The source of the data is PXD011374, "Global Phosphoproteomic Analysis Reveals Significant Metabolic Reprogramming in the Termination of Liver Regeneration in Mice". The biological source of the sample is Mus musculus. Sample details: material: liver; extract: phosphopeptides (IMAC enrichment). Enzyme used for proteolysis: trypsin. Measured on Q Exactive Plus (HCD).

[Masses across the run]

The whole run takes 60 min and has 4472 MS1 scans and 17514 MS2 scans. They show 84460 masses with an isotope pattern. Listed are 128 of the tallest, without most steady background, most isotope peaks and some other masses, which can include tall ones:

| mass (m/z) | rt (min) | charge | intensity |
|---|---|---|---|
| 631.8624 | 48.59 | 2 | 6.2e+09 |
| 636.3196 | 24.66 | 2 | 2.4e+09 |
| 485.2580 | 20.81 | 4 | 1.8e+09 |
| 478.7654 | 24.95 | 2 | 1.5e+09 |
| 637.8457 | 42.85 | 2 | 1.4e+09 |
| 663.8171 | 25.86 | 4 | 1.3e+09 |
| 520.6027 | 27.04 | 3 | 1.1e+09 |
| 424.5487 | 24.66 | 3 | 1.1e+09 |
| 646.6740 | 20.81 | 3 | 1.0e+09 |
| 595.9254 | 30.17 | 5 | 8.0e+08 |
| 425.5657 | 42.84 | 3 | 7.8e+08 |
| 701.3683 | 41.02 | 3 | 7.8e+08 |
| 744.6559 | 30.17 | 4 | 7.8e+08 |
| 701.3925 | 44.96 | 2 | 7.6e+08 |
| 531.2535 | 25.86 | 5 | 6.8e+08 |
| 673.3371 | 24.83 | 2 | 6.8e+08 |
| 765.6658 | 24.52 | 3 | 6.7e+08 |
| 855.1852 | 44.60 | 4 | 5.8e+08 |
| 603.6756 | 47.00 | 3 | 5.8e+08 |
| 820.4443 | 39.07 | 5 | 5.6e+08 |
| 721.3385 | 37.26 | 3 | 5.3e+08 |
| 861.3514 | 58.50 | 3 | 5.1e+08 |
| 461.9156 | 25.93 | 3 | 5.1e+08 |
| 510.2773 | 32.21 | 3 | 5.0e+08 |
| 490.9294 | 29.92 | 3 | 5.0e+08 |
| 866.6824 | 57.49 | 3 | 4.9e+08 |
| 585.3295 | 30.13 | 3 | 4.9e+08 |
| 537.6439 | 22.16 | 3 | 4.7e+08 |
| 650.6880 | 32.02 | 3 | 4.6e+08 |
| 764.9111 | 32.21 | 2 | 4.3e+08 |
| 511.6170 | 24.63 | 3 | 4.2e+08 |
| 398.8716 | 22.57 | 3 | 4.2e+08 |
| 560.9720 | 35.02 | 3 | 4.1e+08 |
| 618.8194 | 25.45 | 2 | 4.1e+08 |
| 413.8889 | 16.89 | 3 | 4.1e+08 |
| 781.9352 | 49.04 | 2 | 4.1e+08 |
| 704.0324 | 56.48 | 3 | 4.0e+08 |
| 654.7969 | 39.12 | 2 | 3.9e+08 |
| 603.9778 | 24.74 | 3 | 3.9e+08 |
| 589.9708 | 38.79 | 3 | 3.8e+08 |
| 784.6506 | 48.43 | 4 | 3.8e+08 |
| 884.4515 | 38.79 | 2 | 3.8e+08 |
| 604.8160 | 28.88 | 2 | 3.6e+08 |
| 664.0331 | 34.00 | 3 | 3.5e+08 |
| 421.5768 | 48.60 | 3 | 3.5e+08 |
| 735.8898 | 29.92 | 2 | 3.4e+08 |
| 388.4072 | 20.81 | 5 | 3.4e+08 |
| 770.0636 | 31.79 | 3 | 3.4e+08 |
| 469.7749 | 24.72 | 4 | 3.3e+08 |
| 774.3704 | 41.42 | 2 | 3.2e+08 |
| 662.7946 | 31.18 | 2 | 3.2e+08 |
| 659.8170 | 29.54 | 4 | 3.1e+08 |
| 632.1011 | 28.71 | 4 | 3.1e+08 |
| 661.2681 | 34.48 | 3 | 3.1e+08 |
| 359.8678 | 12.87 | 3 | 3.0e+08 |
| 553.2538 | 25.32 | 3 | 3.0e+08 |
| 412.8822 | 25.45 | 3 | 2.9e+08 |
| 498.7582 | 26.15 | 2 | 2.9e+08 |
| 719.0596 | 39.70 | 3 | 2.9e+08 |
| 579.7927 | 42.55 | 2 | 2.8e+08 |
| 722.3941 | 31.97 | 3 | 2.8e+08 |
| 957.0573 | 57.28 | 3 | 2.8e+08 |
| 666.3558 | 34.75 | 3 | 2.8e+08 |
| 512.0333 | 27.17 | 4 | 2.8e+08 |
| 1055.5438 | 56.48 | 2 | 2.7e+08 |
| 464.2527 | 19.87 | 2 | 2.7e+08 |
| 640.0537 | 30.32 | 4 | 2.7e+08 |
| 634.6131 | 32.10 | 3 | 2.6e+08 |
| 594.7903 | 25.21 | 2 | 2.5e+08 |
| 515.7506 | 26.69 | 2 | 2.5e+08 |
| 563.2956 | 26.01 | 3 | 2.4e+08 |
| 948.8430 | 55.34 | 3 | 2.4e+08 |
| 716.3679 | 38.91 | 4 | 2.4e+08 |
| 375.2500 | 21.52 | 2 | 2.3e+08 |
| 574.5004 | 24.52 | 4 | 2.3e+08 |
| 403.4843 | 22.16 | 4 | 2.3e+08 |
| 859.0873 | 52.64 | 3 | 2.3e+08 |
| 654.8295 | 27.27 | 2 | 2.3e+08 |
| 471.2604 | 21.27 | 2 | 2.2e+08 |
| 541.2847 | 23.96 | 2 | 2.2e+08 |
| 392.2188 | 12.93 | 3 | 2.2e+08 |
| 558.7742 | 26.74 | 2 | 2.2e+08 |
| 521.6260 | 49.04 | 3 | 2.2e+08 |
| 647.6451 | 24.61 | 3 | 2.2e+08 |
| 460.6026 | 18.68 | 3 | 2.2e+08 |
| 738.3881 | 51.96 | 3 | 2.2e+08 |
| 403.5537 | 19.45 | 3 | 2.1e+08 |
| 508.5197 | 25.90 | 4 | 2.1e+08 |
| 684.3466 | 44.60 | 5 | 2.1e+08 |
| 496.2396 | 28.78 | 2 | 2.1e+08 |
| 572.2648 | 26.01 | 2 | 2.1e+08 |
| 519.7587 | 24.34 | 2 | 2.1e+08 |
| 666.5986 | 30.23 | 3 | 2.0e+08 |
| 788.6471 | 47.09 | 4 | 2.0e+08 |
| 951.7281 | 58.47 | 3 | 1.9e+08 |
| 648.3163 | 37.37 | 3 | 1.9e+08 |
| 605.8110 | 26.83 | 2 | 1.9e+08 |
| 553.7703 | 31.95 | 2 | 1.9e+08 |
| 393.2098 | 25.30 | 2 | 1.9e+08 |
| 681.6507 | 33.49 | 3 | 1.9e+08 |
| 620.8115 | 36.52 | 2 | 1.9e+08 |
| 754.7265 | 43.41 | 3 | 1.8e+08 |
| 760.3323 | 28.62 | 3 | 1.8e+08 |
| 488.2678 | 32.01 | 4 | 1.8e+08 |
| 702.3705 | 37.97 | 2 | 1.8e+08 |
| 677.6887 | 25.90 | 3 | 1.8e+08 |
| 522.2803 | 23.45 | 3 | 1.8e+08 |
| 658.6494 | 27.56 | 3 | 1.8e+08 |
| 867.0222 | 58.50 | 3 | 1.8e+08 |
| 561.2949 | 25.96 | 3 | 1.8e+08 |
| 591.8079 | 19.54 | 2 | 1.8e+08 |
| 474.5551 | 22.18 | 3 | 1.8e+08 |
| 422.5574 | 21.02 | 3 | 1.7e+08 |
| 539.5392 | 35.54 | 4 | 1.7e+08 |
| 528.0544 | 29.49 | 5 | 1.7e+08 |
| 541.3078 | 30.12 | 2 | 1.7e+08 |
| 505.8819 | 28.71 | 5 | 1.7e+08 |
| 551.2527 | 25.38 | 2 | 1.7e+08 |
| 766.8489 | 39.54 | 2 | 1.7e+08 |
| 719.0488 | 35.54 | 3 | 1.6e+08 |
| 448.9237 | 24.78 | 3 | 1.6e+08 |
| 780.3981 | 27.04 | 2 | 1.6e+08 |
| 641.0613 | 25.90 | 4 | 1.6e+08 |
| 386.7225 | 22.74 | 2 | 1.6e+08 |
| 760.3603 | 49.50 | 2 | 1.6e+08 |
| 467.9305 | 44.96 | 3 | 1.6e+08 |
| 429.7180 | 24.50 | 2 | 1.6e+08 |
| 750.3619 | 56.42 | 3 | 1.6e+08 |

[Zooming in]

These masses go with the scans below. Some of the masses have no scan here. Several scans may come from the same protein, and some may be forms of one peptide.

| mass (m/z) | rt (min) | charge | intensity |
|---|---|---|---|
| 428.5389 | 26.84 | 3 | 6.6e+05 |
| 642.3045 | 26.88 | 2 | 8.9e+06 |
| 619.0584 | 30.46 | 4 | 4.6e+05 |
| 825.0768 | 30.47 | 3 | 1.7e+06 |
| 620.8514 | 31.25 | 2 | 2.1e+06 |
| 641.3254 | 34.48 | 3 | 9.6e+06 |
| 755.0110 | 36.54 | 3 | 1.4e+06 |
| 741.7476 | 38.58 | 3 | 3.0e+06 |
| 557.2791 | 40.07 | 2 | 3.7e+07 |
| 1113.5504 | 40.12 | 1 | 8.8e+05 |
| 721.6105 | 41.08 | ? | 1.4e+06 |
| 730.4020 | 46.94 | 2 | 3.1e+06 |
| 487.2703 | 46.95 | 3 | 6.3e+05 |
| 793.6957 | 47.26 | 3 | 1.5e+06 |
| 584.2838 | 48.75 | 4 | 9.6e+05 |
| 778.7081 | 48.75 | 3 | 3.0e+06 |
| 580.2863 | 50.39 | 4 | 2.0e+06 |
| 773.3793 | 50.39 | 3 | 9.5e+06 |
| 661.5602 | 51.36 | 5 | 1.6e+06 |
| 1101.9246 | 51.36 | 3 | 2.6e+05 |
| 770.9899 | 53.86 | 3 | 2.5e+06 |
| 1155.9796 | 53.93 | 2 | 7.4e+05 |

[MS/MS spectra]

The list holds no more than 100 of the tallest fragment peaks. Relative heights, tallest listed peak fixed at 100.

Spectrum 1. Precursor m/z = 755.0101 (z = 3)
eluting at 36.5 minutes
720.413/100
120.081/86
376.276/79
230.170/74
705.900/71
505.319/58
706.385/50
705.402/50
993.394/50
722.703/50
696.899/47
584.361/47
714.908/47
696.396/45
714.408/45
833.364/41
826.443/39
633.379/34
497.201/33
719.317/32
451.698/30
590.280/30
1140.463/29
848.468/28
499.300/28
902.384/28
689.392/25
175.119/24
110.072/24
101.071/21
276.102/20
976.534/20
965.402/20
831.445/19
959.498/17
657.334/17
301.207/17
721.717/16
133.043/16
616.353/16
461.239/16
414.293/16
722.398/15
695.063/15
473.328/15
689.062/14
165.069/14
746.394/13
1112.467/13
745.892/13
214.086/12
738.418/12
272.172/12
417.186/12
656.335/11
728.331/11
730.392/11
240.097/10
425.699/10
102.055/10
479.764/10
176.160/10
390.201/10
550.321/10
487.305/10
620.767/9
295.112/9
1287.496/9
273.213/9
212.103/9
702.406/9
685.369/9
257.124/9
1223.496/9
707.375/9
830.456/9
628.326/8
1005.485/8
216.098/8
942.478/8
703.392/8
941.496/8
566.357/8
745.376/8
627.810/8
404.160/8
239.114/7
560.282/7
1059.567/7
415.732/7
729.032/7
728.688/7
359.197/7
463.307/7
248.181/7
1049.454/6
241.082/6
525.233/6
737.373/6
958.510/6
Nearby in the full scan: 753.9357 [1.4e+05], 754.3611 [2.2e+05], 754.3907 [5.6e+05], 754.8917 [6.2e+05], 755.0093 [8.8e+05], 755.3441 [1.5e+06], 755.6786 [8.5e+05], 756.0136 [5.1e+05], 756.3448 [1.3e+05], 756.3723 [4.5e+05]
Sequences that fit: {"[+229.1629]-C[+57.0215]AEENC[+57.0215]FM[+15.9949]QQSQEK[+229.1629]": "99%"}
Peak identities: 376.276 is y1; 505.319 is y2; 633.379 is y3; 720.413 is y4; 848.468 is y5; 976.534 is y6; 390.201 is b1; 461.239 is b2; 590.280 is b3; 719.317 is b4; 833.364 is b5; 993.394 is b6; 1140.463 is b7; 1287.496 is b8; 487.305 is y2-H2O; 616.353 is y3-NH3; 702.406 is y4-H2O; 703.392 is y4-NH3; 830.456 is y5-H2O; 831.445 is y5-NH3; 415.732 is y5-H2O²⁺; 958.510 is y6-H2O; 959.498 is y6-NH3; 479.764 is y6-H2O²⁺; 1059.567 is y7-CH4SO; 1223.496 is b8-CH4SO; 965.402 is a6; 1112.467 is a7; 404.160 is M[+15.9949]QQ internal; 101.071 is Imm-Q; 102.055 is Imm-E; 120.081 is Imm-F; 133.043 is Imm-C(cam); 230.170 is cleaved tag

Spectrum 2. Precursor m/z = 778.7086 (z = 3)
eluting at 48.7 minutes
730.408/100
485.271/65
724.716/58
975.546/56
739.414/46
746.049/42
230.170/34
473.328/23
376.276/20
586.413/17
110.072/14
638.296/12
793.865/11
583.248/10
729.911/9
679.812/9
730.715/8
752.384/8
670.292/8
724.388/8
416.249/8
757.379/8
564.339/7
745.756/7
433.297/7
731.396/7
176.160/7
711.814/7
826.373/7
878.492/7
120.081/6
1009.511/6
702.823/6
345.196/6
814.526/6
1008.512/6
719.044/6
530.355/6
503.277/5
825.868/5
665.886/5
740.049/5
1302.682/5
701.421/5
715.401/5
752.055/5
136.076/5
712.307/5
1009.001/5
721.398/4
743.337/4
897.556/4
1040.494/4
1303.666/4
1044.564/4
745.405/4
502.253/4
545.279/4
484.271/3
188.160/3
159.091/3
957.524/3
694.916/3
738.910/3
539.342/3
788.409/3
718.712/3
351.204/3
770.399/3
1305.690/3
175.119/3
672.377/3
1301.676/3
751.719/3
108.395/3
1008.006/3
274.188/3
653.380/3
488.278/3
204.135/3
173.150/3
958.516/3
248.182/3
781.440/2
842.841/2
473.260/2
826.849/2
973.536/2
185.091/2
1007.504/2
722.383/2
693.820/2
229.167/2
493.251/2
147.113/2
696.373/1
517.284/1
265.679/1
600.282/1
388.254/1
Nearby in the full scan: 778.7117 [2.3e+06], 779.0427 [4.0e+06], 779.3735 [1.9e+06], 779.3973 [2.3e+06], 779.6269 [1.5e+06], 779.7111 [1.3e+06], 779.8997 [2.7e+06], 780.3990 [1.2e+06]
Sequences that fit: {"[+229.1629]-DAEM[+15.9949]DRNFDT[+79.9663]LDLPK[+229.1629]": "99%"}
Peak identities: 376.276 is y1; 473.328 is y2; 586.413 is y3; 814.526 is y5; 345.196 is b1; 545.279 is b3; 670.292 is b9²⁺; 897.556 is y6-H3PO4; 715.401 is y10-H3PO4²⁺; 743.337 is b5-CH4SO; 711.814 is b10-H3PO4²⁺; 825.868 is b12-H3PO4²⁺; 517.284 is a3; 746.049 is precursor-H3PO4³⁺; 757.379 is precursor-CH4SO³⁺; 120.081 is Imm-F; 230.170 is cleaved tag; 826.373 is b12-H3PO4²⁺ 13C

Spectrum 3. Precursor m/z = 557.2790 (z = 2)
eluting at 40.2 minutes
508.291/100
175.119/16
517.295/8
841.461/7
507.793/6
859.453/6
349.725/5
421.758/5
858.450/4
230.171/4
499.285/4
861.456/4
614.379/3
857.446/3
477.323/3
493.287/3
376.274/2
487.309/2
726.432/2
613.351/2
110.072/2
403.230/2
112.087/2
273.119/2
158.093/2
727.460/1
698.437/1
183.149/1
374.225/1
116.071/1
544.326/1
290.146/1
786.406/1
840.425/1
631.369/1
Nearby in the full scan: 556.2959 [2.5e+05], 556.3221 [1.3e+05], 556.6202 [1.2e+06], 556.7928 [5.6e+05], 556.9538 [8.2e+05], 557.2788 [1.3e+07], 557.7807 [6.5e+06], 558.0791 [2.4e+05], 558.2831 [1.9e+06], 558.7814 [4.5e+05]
Sequences that fit: {"[+229.1629]-GSLGS[+79.9663]LDR": "99%"}
Peak identities: 175.119 is y1; 290.146 is y2; 403.230 is y3; 374.225 is b2; 487.309 is b3; 544.326 is b4; 158.093 is y1-NH3; 273.119 is y2-NH3; 613.351 is b5-H3PO4; 726.432 is b6-H3PO4; 841.461 is b7-H3PO4; 508.291 is precursor-H3PO4²⁺; 112.087 is Imm-R-NH3; 230.171 is cleaved tag

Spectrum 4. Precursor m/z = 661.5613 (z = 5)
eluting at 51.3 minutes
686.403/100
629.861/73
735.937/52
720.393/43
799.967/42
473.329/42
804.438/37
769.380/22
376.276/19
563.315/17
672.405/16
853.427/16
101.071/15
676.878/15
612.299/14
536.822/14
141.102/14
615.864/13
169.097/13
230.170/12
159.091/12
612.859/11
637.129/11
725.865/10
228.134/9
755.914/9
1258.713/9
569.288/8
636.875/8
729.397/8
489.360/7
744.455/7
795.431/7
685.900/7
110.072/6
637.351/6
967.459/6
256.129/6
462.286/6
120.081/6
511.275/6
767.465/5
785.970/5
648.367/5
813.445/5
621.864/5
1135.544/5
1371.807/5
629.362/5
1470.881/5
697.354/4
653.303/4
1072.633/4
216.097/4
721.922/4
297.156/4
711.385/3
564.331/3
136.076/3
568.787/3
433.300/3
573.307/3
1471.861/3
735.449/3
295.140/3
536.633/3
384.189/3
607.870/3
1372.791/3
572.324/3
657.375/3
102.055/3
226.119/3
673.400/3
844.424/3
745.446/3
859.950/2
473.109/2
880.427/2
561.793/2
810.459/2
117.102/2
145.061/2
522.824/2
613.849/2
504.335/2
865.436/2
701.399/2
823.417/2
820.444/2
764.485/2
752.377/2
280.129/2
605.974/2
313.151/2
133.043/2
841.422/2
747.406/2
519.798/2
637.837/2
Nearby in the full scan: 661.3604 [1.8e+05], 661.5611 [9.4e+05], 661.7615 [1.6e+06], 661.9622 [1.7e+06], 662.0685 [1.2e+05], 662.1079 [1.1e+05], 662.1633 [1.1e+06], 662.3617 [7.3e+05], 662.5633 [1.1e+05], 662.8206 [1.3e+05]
Sequences that fit: {"[+229.1629]-LIRPEYAWIVQPASGAVSDRPGAS[+79.9663]PK[+229.1629]": "99%"}
Peak identities: 376.276 is y1; 473.329 is y2; 865.436 is y6; 511.275 is y7²⁺; 568.787 is y8²⁺; 612.299 is y9²⁺; 697.354 is y11²⁺; 725.865 is y12²⁺; 769.380 is y13²⁺; 853.427 is y15²⁺; 569.288 is y15³⁺; 1072.633 is b7; 536.822 is b7²⁺; 1258.713 is b8; 629.861 is b8²⁺; 1371.807 is b9; 686.403 is b9²⁺; 735.937 is b10²⁺; 799.967 is b11²⁺; 767.465 is y6-H3PO4; 462.286 is y7-H3PO4²⁺; 519.798 is y8-H3PO4²⁺; 563.315 is y9-H3PO4²⁺; 648.367 is y11-H3PO4²⁺; 676.878 is y12-H3PO4²⁺; 720.393 is y13-H3PO4²⁺; 755.914 is y14-H3PO4²⁺; 804.438 is y15-H3PO4²⁺; 844.424 is y15-H2O²⁺; 141.102 is PA-CO internal; 145.061 is SG internal; 169.097 is PA internal; 216.097 is ASG internal; 226.119 is QP internal; 228.134 is VQ internal; 256.129 is PAS internal; 297.156 is QPA internal; 313.151 is PASG internal; 384.189 is QPAS internal; 101.071 is Imm-Q; 102.055 is Imm-E; 136.076 is Imm-Y; 159.091 is Imm-W; 230.170 is cleaved tag

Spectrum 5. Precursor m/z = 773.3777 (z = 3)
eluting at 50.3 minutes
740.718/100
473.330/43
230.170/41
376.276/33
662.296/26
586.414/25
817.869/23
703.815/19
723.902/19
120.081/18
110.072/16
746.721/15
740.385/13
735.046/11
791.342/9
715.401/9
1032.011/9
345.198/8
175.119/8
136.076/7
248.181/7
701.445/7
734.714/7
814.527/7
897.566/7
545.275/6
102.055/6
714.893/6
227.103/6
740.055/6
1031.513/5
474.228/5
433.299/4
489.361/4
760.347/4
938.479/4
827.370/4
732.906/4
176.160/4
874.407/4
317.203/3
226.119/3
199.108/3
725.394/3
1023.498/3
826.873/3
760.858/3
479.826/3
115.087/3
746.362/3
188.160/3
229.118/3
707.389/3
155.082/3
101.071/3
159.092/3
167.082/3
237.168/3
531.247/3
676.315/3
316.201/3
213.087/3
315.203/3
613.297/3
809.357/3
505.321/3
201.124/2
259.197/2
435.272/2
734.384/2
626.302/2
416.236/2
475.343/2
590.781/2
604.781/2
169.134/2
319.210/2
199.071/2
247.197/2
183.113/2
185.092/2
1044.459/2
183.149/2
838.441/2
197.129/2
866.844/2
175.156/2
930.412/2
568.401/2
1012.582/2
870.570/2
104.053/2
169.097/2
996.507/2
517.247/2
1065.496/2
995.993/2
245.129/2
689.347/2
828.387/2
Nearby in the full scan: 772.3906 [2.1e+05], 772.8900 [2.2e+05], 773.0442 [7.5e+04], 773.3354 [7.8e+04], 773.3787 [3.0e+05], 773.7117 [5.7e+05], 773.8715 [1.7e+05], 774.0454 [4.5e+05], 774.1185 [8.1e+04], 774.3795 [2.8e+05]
Compared with scan 2, the neutral mass is about 15.99 Da lighter. Recurring here: that scan's b1, b3, y1, y2, y3 and y5. Moved by the same mass, divided by the ion's charge: scan 2's b9²⁺ to 662.296.
Sequences that fit: {"[+229.1629]-DAEMDRNFDT[+79.9663]LDLPK[+229.1629]": "99%"}
Peak identities: 376.276 is y1; 473.330 is y2; 237.168 is y2²⁺; 586.414 is y3; 701.445 is y4; 814.527 is y5; 345.198 is b1; 416.236 is b2; 545.275 is b3; 676.315 is b4; 791.342 is b5; 474.228 is b6²⁺; 531.247 is b7²⁺; 604.781 is b8²⁺; 662.296 is b9²⁺; 809.357 is b11²⁺; 568.401 is y3-H2O; 897.566 is y6-H3PO4; 1012.582 is y7-H3PO4; 715.401 is y10-H3PO4²⁺; 838.441 is y12-H3PO4²⁺; 938.479 is y14-H3PO4²⁺; 930.412 is b6-NH3; 1044.459 is b7-NH3; 703.815 is b10-H3PO4²⁺; 760.347 is b11-H3PO4²⁺; 817.869 is b12-H3PO4²⁺; 874.407 is b13-H3PO4²⁺; 317.203 is a1; 740.718 is precursor-H3PO4³⁺; 201.124 is LD-CO internal; 229.118 is LD internal; 102.055 is Imm-E; 104.053 is Imm-M; 120.081 is Imm-F; 230.170 is cleaved tag

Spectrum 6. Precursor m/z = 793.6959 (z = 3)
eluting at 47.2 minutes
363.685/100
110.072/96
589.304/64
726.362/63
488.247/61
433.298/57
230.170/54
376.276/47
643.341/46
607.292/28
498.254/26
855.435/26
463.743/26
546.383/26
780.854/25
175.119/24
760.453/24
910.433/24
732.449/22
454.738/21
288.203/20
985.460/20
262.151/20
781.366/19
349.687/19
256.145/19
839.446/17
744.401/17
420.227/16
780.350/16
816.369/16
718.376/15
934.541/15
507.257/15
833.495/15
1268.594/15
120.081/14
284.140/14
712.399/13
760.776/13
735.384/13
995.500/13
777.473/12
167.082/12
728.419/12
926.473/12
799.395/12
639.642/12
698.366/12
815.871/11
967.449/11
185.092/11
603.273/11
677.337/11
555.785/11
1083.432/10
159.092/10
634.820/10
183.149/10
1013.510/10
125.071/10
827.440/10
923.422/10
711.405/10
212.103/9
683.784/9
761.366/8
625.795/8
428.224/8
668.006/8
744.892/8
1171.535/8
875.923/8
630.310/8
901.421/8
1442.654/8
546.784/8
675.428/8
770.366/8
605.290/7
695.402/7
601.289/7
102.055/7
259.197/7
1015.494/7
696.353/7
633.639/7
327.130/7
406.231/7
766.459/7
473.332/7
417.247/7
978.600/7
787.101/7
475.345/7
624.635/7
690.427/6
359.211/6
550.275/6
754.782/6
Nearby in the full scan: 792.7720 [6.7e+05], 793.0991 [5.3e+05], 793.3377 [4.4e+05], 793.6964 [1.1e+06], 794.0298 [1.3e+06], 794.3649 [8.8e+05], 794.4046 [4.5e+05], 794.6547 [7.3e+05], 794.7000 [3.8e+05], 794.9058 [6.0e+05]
Sequences that fit: {"[+229.1629]-ETEHISSPWGESS[+79.9663]PEELR": "80%", "[+229.1629]-ETEHISSPWGES[+79.9663]SPEELR": "15%"}
Peak identities (top candidate): 175.119 is y1; 288.203 is y2; 417.247 is y3; 643.341 is y5; 1083.432 is y9; 683.784 is y11²⁺; 359.211 is b1; 589.304 is b3; 726.362 is b4; 363.685 is b4²⁺; 839.446 is b5; 420.227 is b5²⁺; 926.473 is b6; 463.743 is b6²⁺; 1013.510 is b7; 507.257 is b7²⁺; 555.785 is b8²⁺; 677.337 is b10²⁺; 799.395 is y7-H3PO4; 985.460 is y9-H3PO4; 1171.535 is y10-H3PO4; 1268.594 is y11-H3PO4; 1442.654 is y13-H3PO4; 454.738 is b6-H2O²⁺; 995.500 is b7-H2O; 498.254 is b7-H2O²⁺; 546.784 is b8-H2O²⁺; 698.366 is a4; 167.082 is SP-H2O internal; 185.092 is SP internal; 256.145 is PW-CO internal; 284.140 is PW internal; 102.055 is Imm-E; 110.072 is Imm-H; 159.092 is Imm-W; 230.170 is cleaved tag

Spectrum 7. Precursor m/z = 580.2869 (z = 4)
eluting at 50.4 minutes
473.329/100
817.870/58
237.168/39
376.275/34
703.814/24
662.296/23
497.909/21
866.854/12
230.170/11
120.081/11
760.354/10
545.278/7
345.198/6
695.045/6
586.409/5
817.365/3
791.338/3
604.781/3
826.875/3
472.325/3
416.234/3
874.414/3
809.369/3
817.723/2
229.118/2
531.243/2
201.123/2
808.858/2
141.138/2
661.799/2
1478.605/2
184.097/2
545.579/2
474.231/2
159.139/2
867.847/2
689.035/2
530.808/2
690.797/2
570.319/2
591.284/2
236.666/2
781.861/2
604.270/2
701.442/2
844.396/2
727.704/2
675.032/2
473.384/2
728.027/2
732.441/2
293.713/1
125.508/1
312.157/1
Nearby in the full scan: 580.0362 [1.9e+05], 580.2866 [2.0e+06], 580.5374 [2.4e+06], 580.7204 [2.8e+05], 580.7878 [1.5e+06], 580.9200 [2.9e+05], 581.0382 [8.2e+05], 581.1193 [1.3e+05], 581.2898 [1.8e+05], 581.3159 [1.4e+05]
The same neutral mass as scan 5, at another charge and at about the same time. Shared peaks include scan 5's b7²⁺, b8²⁺, b9²⁺, y1, y2, y2²⁺, y3 and y4.
Sequences that fit: {"[+229.1629]-DAEMDRNFDT[+79.9663]LDLPK[+229.1629]": "99%"}
Peak identities: 376.275 is y1; 473.329 is y2; 237.168 is y2²⁺; 586.409 is y3; 293.713 is y3²⁺; 701.442 is y4; 345.198 is b1; 416.234 is b2; 545.278 is b3; 791.338 is b5; 474.231 is b6²⁺; 531.243 is b7²⁺; 604.781 is b8²⁺; 662.296 is b9²⁺; 866.854 is b12²⁺; 703.814 is b10-H3PO4²⁺; 760.354 is b11-H3PO4²⁺; 817.870 is b12-H3PO4²⁺; 874.414 is b13-H3PO4²⁺; 201.123 is LD-CO internal; 229.118 is LD internal; 120.081 is Imm-F; 230.170 is cleaved tag

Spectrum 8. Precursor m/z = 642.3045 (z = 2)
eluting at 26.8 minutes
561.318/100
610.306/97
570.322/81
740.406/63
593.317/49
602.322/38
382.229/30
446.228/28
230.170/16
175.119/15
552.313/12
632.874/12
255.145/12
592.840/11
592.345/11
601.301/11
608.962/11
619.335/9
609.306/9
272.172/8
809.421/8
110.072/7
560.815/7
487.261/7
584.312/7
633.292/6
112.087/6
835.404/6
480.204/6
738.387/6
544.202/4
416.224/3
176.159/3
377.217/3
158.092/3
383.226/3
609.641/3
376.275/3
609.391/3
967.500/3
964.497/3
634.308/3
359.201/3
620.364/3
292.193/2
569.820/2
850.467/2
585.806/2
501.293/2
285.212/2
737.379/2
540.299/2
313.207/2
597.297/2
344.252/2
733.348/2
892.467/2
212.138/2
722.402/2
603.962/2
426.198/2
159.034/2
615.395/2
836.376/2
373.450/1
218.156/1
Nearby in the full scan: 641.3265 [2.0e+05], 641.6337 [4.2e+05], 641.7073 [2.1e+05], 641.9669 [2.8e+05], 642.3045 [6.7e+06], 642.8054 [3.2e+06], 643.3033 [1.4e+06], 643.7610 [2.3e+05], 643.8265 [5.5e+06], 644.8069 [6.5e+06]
Sequences that fit: {"[+229.1629]-M[+15.9949]S[+79.9663]PGVAGSPR": "99%"}
Peak identities: 175.119 is y1; 272.172 is y2; 359.201 is y3; 416.224 is y4; 487.261 is y5; 740.406 is y8; 544.202 is b2; 158.092 is y1-NH3; 255.145 is y2-NH3; 722.402 is y8-H2O; 809.421 is y9-H3PO4; 446.228 is b2-H3PO4; 480.204 is b2-CH4SO; 733.348 is b5-CH4SO; 593.317 is precursor-H3PO4²⁺; 610.306 is precursor-CH4SO²⁺; 633.292 is precursor-H2O²⁺; 112.087 is Imm-R-NH3; 230.170 is cleaved tag

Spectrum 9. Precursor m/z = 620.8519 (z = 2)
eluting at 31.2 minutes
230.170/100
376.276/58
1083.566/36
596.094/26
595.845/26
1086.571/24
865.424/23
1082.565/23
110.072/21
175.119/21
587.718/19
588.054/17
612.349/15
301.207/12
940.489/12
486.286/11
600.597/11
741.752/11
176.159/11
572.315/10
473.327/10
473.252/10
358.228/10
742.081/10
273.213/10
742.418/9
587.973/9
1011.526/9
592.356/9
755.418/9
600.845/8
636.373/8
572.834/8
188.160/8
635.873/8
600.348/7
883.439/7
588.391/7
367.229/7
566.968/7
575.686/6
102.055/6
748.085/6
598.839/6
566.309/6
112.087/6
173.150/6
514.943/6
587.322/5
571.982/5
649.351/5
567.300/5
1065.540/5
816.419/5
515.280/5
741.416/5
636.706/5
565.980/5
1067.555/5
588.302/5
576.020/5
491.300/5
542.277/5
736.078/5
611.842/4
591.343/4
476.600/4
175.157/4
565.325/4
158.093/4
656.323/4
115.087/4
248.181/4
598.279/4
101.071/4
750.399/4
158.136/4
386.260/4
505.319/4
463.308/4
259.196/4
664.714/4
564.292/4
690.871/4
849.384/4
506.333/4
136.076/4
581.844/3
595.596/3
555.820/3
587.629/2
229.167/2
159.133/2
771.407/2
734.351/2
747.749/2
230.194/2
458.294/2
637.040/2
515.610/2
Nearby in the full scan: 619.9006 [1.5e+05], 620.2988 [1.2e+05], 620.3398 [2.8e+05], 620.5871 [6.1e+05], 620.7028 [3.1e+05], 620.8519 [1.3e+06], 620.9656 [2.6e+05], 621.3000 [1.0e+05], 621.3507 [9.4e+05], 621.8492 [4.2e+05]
Sequences that fit: {"[+229.1629]-AGQYTDK[+229.1629]": "99%"}
Peak identities: 376.276 is y1; 491.300 is y2; 592.356 is y3; 755.418 is y4; 940.489 is y6; 301.207 is b1; 358.228 is b2; 486.286 is b3; 649.351 is b4; 750.399 is b5; 865.424 is b6; 273.213 is a1; 458.294 is a3; 611.842 is precursor-H2O²⁺; 101.071 is Imm-Q; 136.076 is Imm-Y; 230.170 is cleaved tag

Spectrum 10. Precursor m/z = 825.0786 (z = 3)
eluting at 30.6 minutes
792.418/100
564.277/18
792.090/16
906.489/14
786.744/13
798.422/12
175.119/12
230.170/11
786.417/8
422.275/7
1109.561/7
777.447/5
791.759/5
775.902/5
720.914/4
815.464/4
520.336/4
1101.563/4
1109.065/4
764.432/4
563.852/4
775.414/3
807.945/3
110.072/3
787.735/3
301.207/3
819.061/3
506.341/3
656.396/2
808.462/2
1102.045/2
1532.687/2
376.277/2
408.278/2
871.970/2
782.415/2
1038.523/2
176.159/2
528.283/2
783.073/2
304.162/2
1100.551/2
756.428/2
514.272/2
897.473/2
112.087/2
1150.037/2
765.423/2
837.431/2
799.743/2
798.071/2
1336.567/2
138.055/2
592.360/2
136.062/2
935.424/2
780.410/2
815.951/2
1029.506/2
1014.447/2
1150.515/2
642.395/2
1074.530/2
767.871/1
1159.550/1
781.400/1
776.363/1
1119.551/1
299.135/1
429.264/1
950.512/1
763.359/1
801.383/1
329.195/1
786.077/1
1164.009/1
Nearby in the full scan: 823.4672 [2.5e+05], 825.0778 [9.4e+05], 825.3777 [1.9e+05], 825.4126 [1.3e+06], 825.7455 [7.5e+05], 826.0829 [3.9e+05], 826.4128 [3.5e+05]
Sequences that fit: {"[+229.1629]-AQGK[+229.1629]PVSGQESSQS[+79.9663]PYER": "98%"}
Peak identities: 175.119 is y1; 304.162 is y2; 564.277 is y4; 301.207 is b1; 429.264 is b2; 422.275 is b4²⁺; 520.336 is b6²⁺; 563.852 is b7²⁺; 592.360 is b8²⁺; 656.396 is b9²⁺; 720.914 is b10²⁺; 764.432 is b11²⁺; 807.945 is b12²⁺; 871.970 is b13²⁺; 935.424 is y8-H3PO4; 1336.567 is y12-H3PO4; 1532.687 is y14-H3PO4; 906.489 is b14-H3PO4²⁺; 792.418 is precursor-H3PO4³⁺; 112.087 is Imm-R-NH3; 230.170 is cleaved tag

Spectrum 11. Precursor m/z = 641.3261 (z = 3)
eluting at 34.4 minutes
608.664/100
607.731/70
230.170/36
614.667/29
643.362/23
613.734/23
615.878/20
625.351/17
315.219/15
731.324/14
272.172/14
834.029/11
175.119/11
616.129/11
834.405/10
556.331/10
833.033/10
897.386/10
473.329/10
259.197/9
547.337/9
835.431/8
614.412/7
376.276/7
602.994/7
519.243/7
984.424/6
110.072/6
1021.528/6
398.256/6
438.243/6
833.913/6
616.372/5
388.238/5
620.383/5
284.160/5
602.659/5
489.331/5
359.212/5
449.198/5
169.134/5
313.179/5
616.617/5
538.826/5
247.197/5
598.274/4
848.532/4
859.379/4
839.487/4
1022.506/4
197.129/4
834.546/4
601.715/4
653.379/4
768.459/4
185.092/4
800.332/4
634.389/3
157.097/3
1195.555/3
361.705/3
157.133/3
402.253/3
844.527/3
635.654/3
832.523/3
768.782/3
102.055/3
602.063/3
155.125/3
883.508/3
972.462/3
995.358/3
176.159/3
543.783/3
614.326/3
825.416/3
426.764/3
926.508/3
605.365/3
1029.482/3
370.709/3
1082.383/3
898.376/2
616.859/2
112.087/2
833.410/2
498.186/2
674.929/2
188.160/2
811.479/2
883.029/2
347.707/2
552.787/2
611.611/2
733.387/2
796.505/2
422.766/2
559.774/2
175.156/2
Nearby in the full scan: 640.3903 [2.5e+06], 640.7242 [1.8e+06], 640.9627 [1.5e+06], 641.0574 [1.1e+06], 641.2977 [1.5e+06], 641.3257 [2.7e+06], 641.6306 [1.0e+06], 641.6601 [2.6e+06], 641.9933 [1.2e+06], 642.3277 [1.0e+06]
Sequences that fit: {"[+229.1629]-EC[+57.0215]PDQLGPS[+79.9663]PK[+229.1629]R": "99%"}
Peak identities: 175.119 is y1; 315.219 is y3²⁺; 359.212 is b1; 519.243 is b2; 731.324 is b4; 859.379 is b5; 972.462 is b6; 1029.482 is b7; 398.256 is y5-H3PO4²⁺; 438.243 is y5-H2O²⁺; 426.764 is y6-H3PO4²⁺; 547.337 is y8-H3PO4²⁺; 653.379 is y10-H3PO4²⁺; 733.387 is y11-H3PO4²⁺; 1195.555 is b9-H3PO4; 608.664 is precursor-H3PO4³⁺; 635.654 is precursor-NH3³⁺; 102.055 is Imm-E; 112.087 is Imm-R-NH3; 230.170 is cleaved tag

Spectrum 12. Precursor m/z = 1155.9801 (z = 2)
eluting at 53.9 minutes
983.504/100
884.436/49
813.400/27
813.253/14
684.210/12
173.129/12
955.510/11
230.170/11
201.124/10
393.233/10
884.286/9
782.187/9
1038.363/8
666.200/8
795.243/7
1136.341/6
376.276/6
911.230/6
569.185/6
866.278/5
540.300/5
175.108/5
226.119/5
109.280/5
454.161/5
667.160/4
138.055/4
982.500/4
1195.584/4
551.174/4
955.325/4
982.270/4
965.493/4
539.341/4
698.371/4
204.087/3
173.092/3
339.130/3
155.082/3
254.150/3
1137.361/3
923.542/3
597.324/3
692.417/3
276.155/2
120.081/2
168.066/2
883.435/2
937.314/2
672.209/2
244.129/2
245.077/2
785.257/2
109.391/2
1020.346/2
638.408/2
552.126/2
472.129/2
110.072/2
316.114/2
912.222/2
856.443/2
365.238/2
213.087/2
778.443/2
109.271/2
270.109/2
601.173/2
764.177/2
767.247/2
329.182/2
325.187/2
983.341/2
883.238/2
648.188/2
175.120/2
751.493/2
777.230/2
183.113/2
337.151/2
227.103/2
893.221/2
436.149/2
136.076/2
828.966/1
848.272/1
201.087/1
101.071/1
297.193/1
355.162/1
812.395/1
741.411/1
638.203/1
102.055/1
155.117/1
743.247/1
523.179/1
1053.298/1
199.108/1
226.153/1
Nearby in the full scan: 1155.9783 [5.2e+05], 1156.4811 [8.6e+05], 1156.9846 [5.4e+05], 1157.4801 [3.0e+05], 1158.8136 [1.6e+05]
Sequences that fit: {"[+229.1629]-YFGTDAVPDGS[+79.9663]DDDEAATVG": "95%"}
Peak identities: 175.108 is y2; 276.155 is y3; 393.233 is b1; 540.300 is b2; 597.324 is b3; 698.371 is b4; 813.400 is b5; 884.436 is b6; 983.504 is b7; 1195.584 is b9; 329.182 is y4-H2O; 965.493 is b7-H2O; 365.238 is a1; 856.443 is a6; 955.510 is a7; 155.082 is AT-H2O internal; 173.092 is AT internal; 173.129 is TV-CO internal; 183.113 is TV-H2O internal; 201.087 is EA internal; 201.124 is TV internal; 213.087 is PD internal; 226.119 is AAT-H2O internal; 244.129 is AAT internal; 245.077 is DE internal; 270.109 is PDG internal; 316.114 is DEA internal; 667.160 is PDGS[+79.9663]DD internal; 102.055 is Imm-E; 120.081 is Imm-F; 136.076 is Imm-Y; 230.170 is cleaved tag

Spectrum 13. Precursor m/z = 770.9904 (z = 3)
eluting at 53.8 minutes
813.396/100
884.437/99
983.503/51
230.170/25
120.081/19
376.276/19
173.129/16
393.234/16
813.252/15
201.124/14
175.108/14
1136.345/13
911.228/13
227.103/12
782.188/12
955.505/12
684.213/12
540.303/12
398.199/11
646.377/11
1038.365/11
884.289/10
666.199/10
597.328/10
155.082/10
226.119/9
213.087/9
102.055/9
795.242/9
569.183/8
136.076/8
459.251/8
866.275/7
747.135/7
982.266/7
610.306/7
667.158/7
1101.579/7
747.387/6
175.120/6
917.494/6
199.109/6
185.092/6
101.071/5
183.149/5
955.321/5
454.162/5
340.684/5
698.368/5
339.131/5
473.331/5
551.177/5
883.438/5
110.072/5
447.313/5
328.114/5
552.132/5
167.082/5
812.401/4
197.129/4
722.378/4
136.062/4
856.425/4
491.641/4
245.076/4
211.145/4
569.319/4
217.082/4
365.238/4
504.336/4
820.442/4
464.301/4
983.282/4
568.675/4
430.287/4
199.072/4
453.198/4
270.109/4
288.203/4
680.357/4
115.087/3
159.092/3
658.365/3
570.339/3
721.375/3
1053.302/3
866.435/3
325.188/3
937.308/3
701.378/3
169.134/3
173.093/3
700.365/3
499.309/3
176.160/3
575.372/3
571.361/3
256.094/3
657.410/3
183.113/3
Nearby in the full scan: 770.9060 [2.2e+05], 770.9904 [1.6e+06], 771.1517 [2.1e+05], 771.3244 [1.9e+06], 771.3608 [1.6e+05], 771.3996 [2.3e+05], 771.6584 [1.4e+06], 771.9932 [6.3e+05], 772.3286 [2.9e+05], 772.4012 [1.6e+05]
The same neutral mass as scan 12, at another charge and at about the same time. Shared peaks include that scan's b1, b2, b3, b4, b5, b6, b7 and y2.
Sequences that fit: {"[+229.1629]-YFGTDAVPDGS[+79.9663]DDDEAATVG": "60%", "[+229.1629]-YFGTDAVPDGSDDDEAAT[+79.9663]VG": "25%"}
Peak identities (top candidate): 175.108 is y2; 393.234 is b1; 540.303 is b2; 597.328 is b3; 698.368 is b4; 813.396 is b5; 884.437 is b6; 983.503 is b7; 680.357 is b4-H2O; 866.435 is b6-H2O; 365.238 is a1; 955.505 is a7; 270.109 is PDG internal; 552.132 is PDGS[+79.9663]D internal; 667.158 is PDGS[+79.9663]DD internal; 102.055 is Imm-E; 120.081 is Imm-F; 136.076 is Imm-Y; 230.170 is cleaved tag

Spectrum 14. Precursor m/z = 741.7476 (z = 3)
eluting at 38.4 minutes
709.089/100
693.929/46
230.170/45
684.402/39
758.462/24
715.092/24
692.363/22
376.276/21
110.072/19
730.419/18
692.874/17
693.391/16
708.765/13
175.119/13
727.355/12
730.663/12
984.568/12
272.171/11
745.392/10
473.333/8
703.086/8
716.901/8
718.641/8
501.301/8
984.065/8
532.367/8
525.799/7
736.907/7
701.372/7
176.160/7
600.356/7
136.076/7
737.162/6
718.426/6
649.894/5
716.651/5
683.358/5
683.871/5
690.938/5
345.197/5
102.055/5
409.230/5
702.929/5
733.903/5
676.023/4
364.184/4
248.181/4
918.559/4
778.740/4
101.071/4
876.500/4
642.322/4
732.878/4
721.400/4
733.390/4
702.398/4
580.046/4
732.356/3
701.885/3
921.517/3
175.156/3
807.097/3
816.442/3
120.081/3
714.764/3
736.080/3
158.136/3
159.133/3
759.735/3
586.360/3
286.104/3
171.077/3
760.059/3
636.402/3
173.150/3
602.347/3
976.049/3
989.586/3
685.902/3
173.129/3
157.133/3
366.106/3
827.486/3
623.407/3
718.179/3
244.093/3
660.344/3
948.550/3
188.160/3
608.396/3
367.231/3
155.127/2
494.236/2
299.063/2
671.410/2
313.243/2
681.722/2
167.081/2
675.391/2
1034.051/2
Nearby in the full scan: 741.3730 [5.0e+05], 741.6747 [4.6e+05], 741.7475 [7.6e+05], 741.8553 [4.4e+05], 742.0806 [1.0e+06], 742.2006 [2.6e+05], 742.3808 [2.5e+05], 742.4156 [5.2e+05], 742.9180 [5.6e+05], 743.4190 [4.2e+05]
Sequences that fit: {"[+42.0106]-SEEK[+229.1629]PK[+229.1629]VS[+79.9663]PEGVK[+229.1629]": "99%"}
Peak identities: 376.276 is y1; 532.367 is y3; 758.462 is y5; 918.559 is y10²⁺; 745.392 is b4; 600.356 is b6²⁺; 649.894 is b7²⁺; 733.390 is b8²⁺; 827.486 is y6-H3PO4; 690.938 is y9-H3PO4²⁺; 684.402 is b8-H3PO4²⁺; 102.055 is a1; 709.089 is precursor-H3PO4³⁺; 230.170 is cleaved tag

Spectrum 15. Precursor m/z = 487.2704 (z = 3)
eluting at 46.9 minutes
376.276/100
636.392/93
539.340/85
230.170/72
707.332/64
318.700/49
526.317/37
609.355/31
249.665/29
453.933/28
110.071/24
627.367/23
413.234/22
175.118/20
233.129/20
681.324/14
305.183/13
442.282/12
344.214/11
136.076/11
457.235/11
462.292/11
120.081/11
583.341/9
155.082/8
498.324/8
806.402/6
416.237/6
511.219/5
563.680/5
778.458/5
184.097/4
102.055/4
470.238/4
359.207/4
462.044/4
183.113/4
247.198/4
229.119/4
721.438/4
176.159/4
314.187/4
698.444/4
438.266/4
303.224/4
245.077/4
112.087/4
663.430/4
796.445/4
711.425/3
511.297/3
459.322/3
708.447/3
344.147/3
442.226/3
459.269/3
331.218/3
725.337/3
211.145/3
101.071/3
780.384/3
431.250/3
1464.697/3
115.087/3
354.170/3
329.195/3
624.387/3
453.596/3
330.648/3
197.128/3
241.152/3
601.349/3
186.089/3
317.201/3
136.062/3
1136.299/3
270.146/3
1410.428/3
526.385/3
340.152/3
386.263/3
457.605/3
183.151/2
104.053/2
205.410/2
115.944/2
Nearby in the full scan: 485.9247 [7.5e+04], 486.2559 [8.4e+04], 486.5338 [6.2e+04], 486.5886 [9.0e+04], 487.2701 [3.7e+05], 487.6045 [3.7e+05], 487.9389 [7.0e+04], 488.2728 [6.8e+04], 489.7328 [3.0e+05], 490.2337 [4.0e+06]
Sequences that fit: {"[+229.1629]-NS[+79.9663]ITVPYK[+229.1629]": "99%"}
Peak identities: 376.276 is y1; 539.340 is y2; 636.392 is y3; 318.700 is y3²⁺; 317.201 is y6³⁺; 344.214 is b1; 725.337 is b4; 413.234 is b2-H3PO4; 526.317 is b3-H3PO4; 627.367 is b4-H3PO4; 707.332 is b4-H2O; 806.402 is b5-H2O; 197.128 is VP internal; 136.076 is Imm-Y; 230.170 is cleaved tag

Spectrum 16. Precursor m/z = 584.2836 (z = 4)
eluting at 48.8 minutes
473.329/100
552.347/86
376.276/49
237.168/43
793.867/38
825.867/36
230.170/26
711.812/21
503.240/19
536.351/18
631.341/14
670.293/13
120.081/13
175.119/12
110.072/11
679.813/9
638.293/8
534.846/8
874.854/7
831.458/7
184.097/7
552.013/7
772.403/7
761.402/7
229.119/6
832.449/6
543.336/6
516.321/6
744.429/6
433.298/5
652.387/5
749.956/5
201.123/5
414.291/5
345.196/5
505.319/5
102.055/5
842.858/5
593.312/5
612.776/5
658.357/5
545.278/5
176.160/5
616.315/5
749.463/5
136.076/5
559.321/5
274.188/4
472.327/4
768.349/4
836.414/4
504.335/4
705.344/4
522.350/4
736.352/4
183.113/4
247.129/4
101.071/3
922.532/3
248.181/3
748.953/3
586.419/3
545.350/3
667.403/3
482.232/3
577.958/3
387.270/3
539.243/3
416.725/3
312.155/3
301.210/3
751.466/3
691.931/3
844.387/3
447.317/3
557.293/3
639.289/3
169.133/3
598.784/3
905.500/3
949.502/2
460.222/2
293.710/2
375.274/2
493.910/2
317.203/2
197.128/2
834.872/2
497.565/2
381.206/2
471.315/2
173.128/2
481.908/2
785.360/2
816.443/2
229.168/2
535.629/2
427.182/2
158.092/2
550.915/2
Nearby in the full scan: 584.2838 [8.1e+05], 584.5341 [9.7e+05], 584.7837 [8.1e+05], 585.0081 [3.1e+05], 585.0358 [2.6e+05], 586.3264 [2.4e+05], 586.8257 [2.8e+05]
Same neutral mass as scan 2, in a different charge state and at about the same time. Shared peaks include scan 2's b1, b3, b9²⁺, y1, y2 and y3.
Sequences that fit: {"[+229.1629]-DAEM[+15.9949]DRNFDT[+79.9663]LDLPK[+229.1629]": "99%"}
Peak identities: 376.276 is y1; 473.329 is y2; 237.168 is y2²⁺; 586.419 is y3; 293.710 is y3²⁺; 345.196 is b1; 545.278 is b3; 539.243 is b7²⁺; 612.776 is b8²⁺; 670.293 is b9²⁺; 874.854 is b12²⁺; 711.812 is b10-H3PO4²⁺; 768.349 is b11-H3PO4²⁺; 825.867 is b12-H3PO4²⁺; 317.203 is a1; 102.055 is Imm-E; 120.081 is Imm-F; 230.170 is cleaved tag

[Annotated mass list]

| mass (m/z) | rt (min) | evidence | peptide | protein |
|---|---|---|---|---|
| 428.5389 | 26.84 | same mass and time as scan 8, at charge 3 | [+229.1629]-M[+15.9949]S[+79.9663]PGVAGSPR | Ncoa2 |
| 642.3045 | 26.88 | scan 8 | [+229.1629]-M[+15.9949]S[+79.9663]PGVAGSPR | Ncoa2 |
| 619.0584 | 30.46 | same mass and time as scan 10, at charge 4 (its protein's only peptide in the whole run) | [+229.1629]-AQGK[+229.1629]PVSGQESSQS[+79.9663]PYER | Sec31a (rests on one peptide) |
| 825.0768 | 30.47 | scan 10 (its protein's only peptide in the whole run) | [+229.1629]-AQGK[+229.1629]PVSGQESSQS[+79.9663]PYER | Sec31a (rests on one peptide) |
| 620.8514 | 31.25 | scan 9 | [+229.1629]-AGQYTDK[+229.1629] | C3 |
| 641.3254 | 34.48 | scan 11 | [+229.1629]-EC[+57.0215]PDQLGPS[+79.9663]PK[+229.1629]R | Ncoa2 |
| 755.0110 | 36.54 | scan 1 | [+229.1629]-C[+57.0215]AEENC[+57.0215]FM[+15.9949]QQSQEK[+229.1629] | C3 |
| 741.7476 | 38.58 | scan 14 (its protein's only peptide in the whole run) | [+42.0106]-SEEK[+229.1629]PK[+229.1629]VS[+79.9663]PEGVK[+229.1629] | Sumo3 (rests on one peptide) |
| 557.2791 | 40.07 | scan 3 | [+229.1629]-GSLGS[+79.9663]LDR | Arvcf |
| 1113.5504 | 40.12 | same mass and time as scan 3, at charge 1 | [+229.1629]-GSLGS[+79.9663]LDR | Arvcf |
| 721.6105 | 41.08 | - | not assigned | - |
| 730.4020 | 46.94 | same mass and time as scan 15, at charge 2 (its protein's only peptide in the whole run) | [+229.1629]-NS[+79.9663]ITVPYK[+229.1629] | Pura (rests on one peptide) |
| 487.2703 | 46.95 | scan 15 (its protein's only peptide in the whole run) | [+229.1629]-NS[+79.9663]ITVPYK[+229.1629] | Pura (rests on one peptide) |
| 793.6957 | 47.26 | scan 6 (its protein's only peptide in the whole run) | [+229.1629]-ETEHISSPWGESS[+79.9663]PEELR (site uncertain) | Wdr59 (rests on one peptide) |
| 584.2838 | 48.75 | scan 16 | [+229.1629]-DAEM[+15.9949]DRNFDT[+79.9663]LDLPK[+229.1629] | Arvcf |
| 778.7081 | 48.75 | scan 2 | [+229.1629]-DAEM[+15.9949]DRNFDT[+79.9663]LDLPK[+229.1629] | Arvcf |
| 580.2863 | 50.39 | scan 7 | [+229.1629]-DAEMDRNFDT[+79.9663]LDLPK[+229.1629] | Arvcf |
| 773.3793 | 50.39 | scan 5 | [+229.1629]-DAEMDRNFDT[+79.9663]LDLPK[+229.1629] | Arvcf |
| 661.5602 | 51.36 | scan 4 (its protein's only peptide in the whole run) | [+229.1629]-LIRPEYAWIVQPASGAVSDRPGAS[+79.9663]PK[+229.1629] | Nup160 (rests on one peptide) |
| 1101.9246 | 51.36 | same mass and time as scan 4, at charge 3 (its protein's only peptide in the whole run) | [+229.1629]-LIRPEYAWIVQPASGAVSDRPGAS[+79.9663]PK[+229.1629] | Nup160 (rests on one peptide) |
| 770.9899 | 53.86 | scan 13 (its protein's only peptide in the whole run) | [+229.1629]-YFGTDAVPDGS[+79.9663]DDDEAATVG (site uncertain) | Uckl1 (rests on one peptide) |
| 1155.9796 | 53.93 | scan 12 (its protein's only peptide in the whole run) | [+229.1629]-YFGTDAVPDGS[+79.9663]DDDEAATVG | Uckl1 (rests on one peptide) |

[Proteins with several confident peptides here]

- Scans 1 and 9: 2 peptides of Complement C3 (C3, P01027). These scans cover residues 682-688 and 1513-1526 of its 1663 residues.
- Scans 2, 3, 5, 7 and 16: 2 peptides of Splicing regulator ARVCF (Arvcf, P98203). These scans cover residues 333-340 and 634-648 of its 962 residues.
- Scans 8 and 11: 2 peptides of Nuclear receptor coactivator 2 (Ncoa2, Q61026). These scans cover residues 21-32 and 492-501 of its 1462 residues.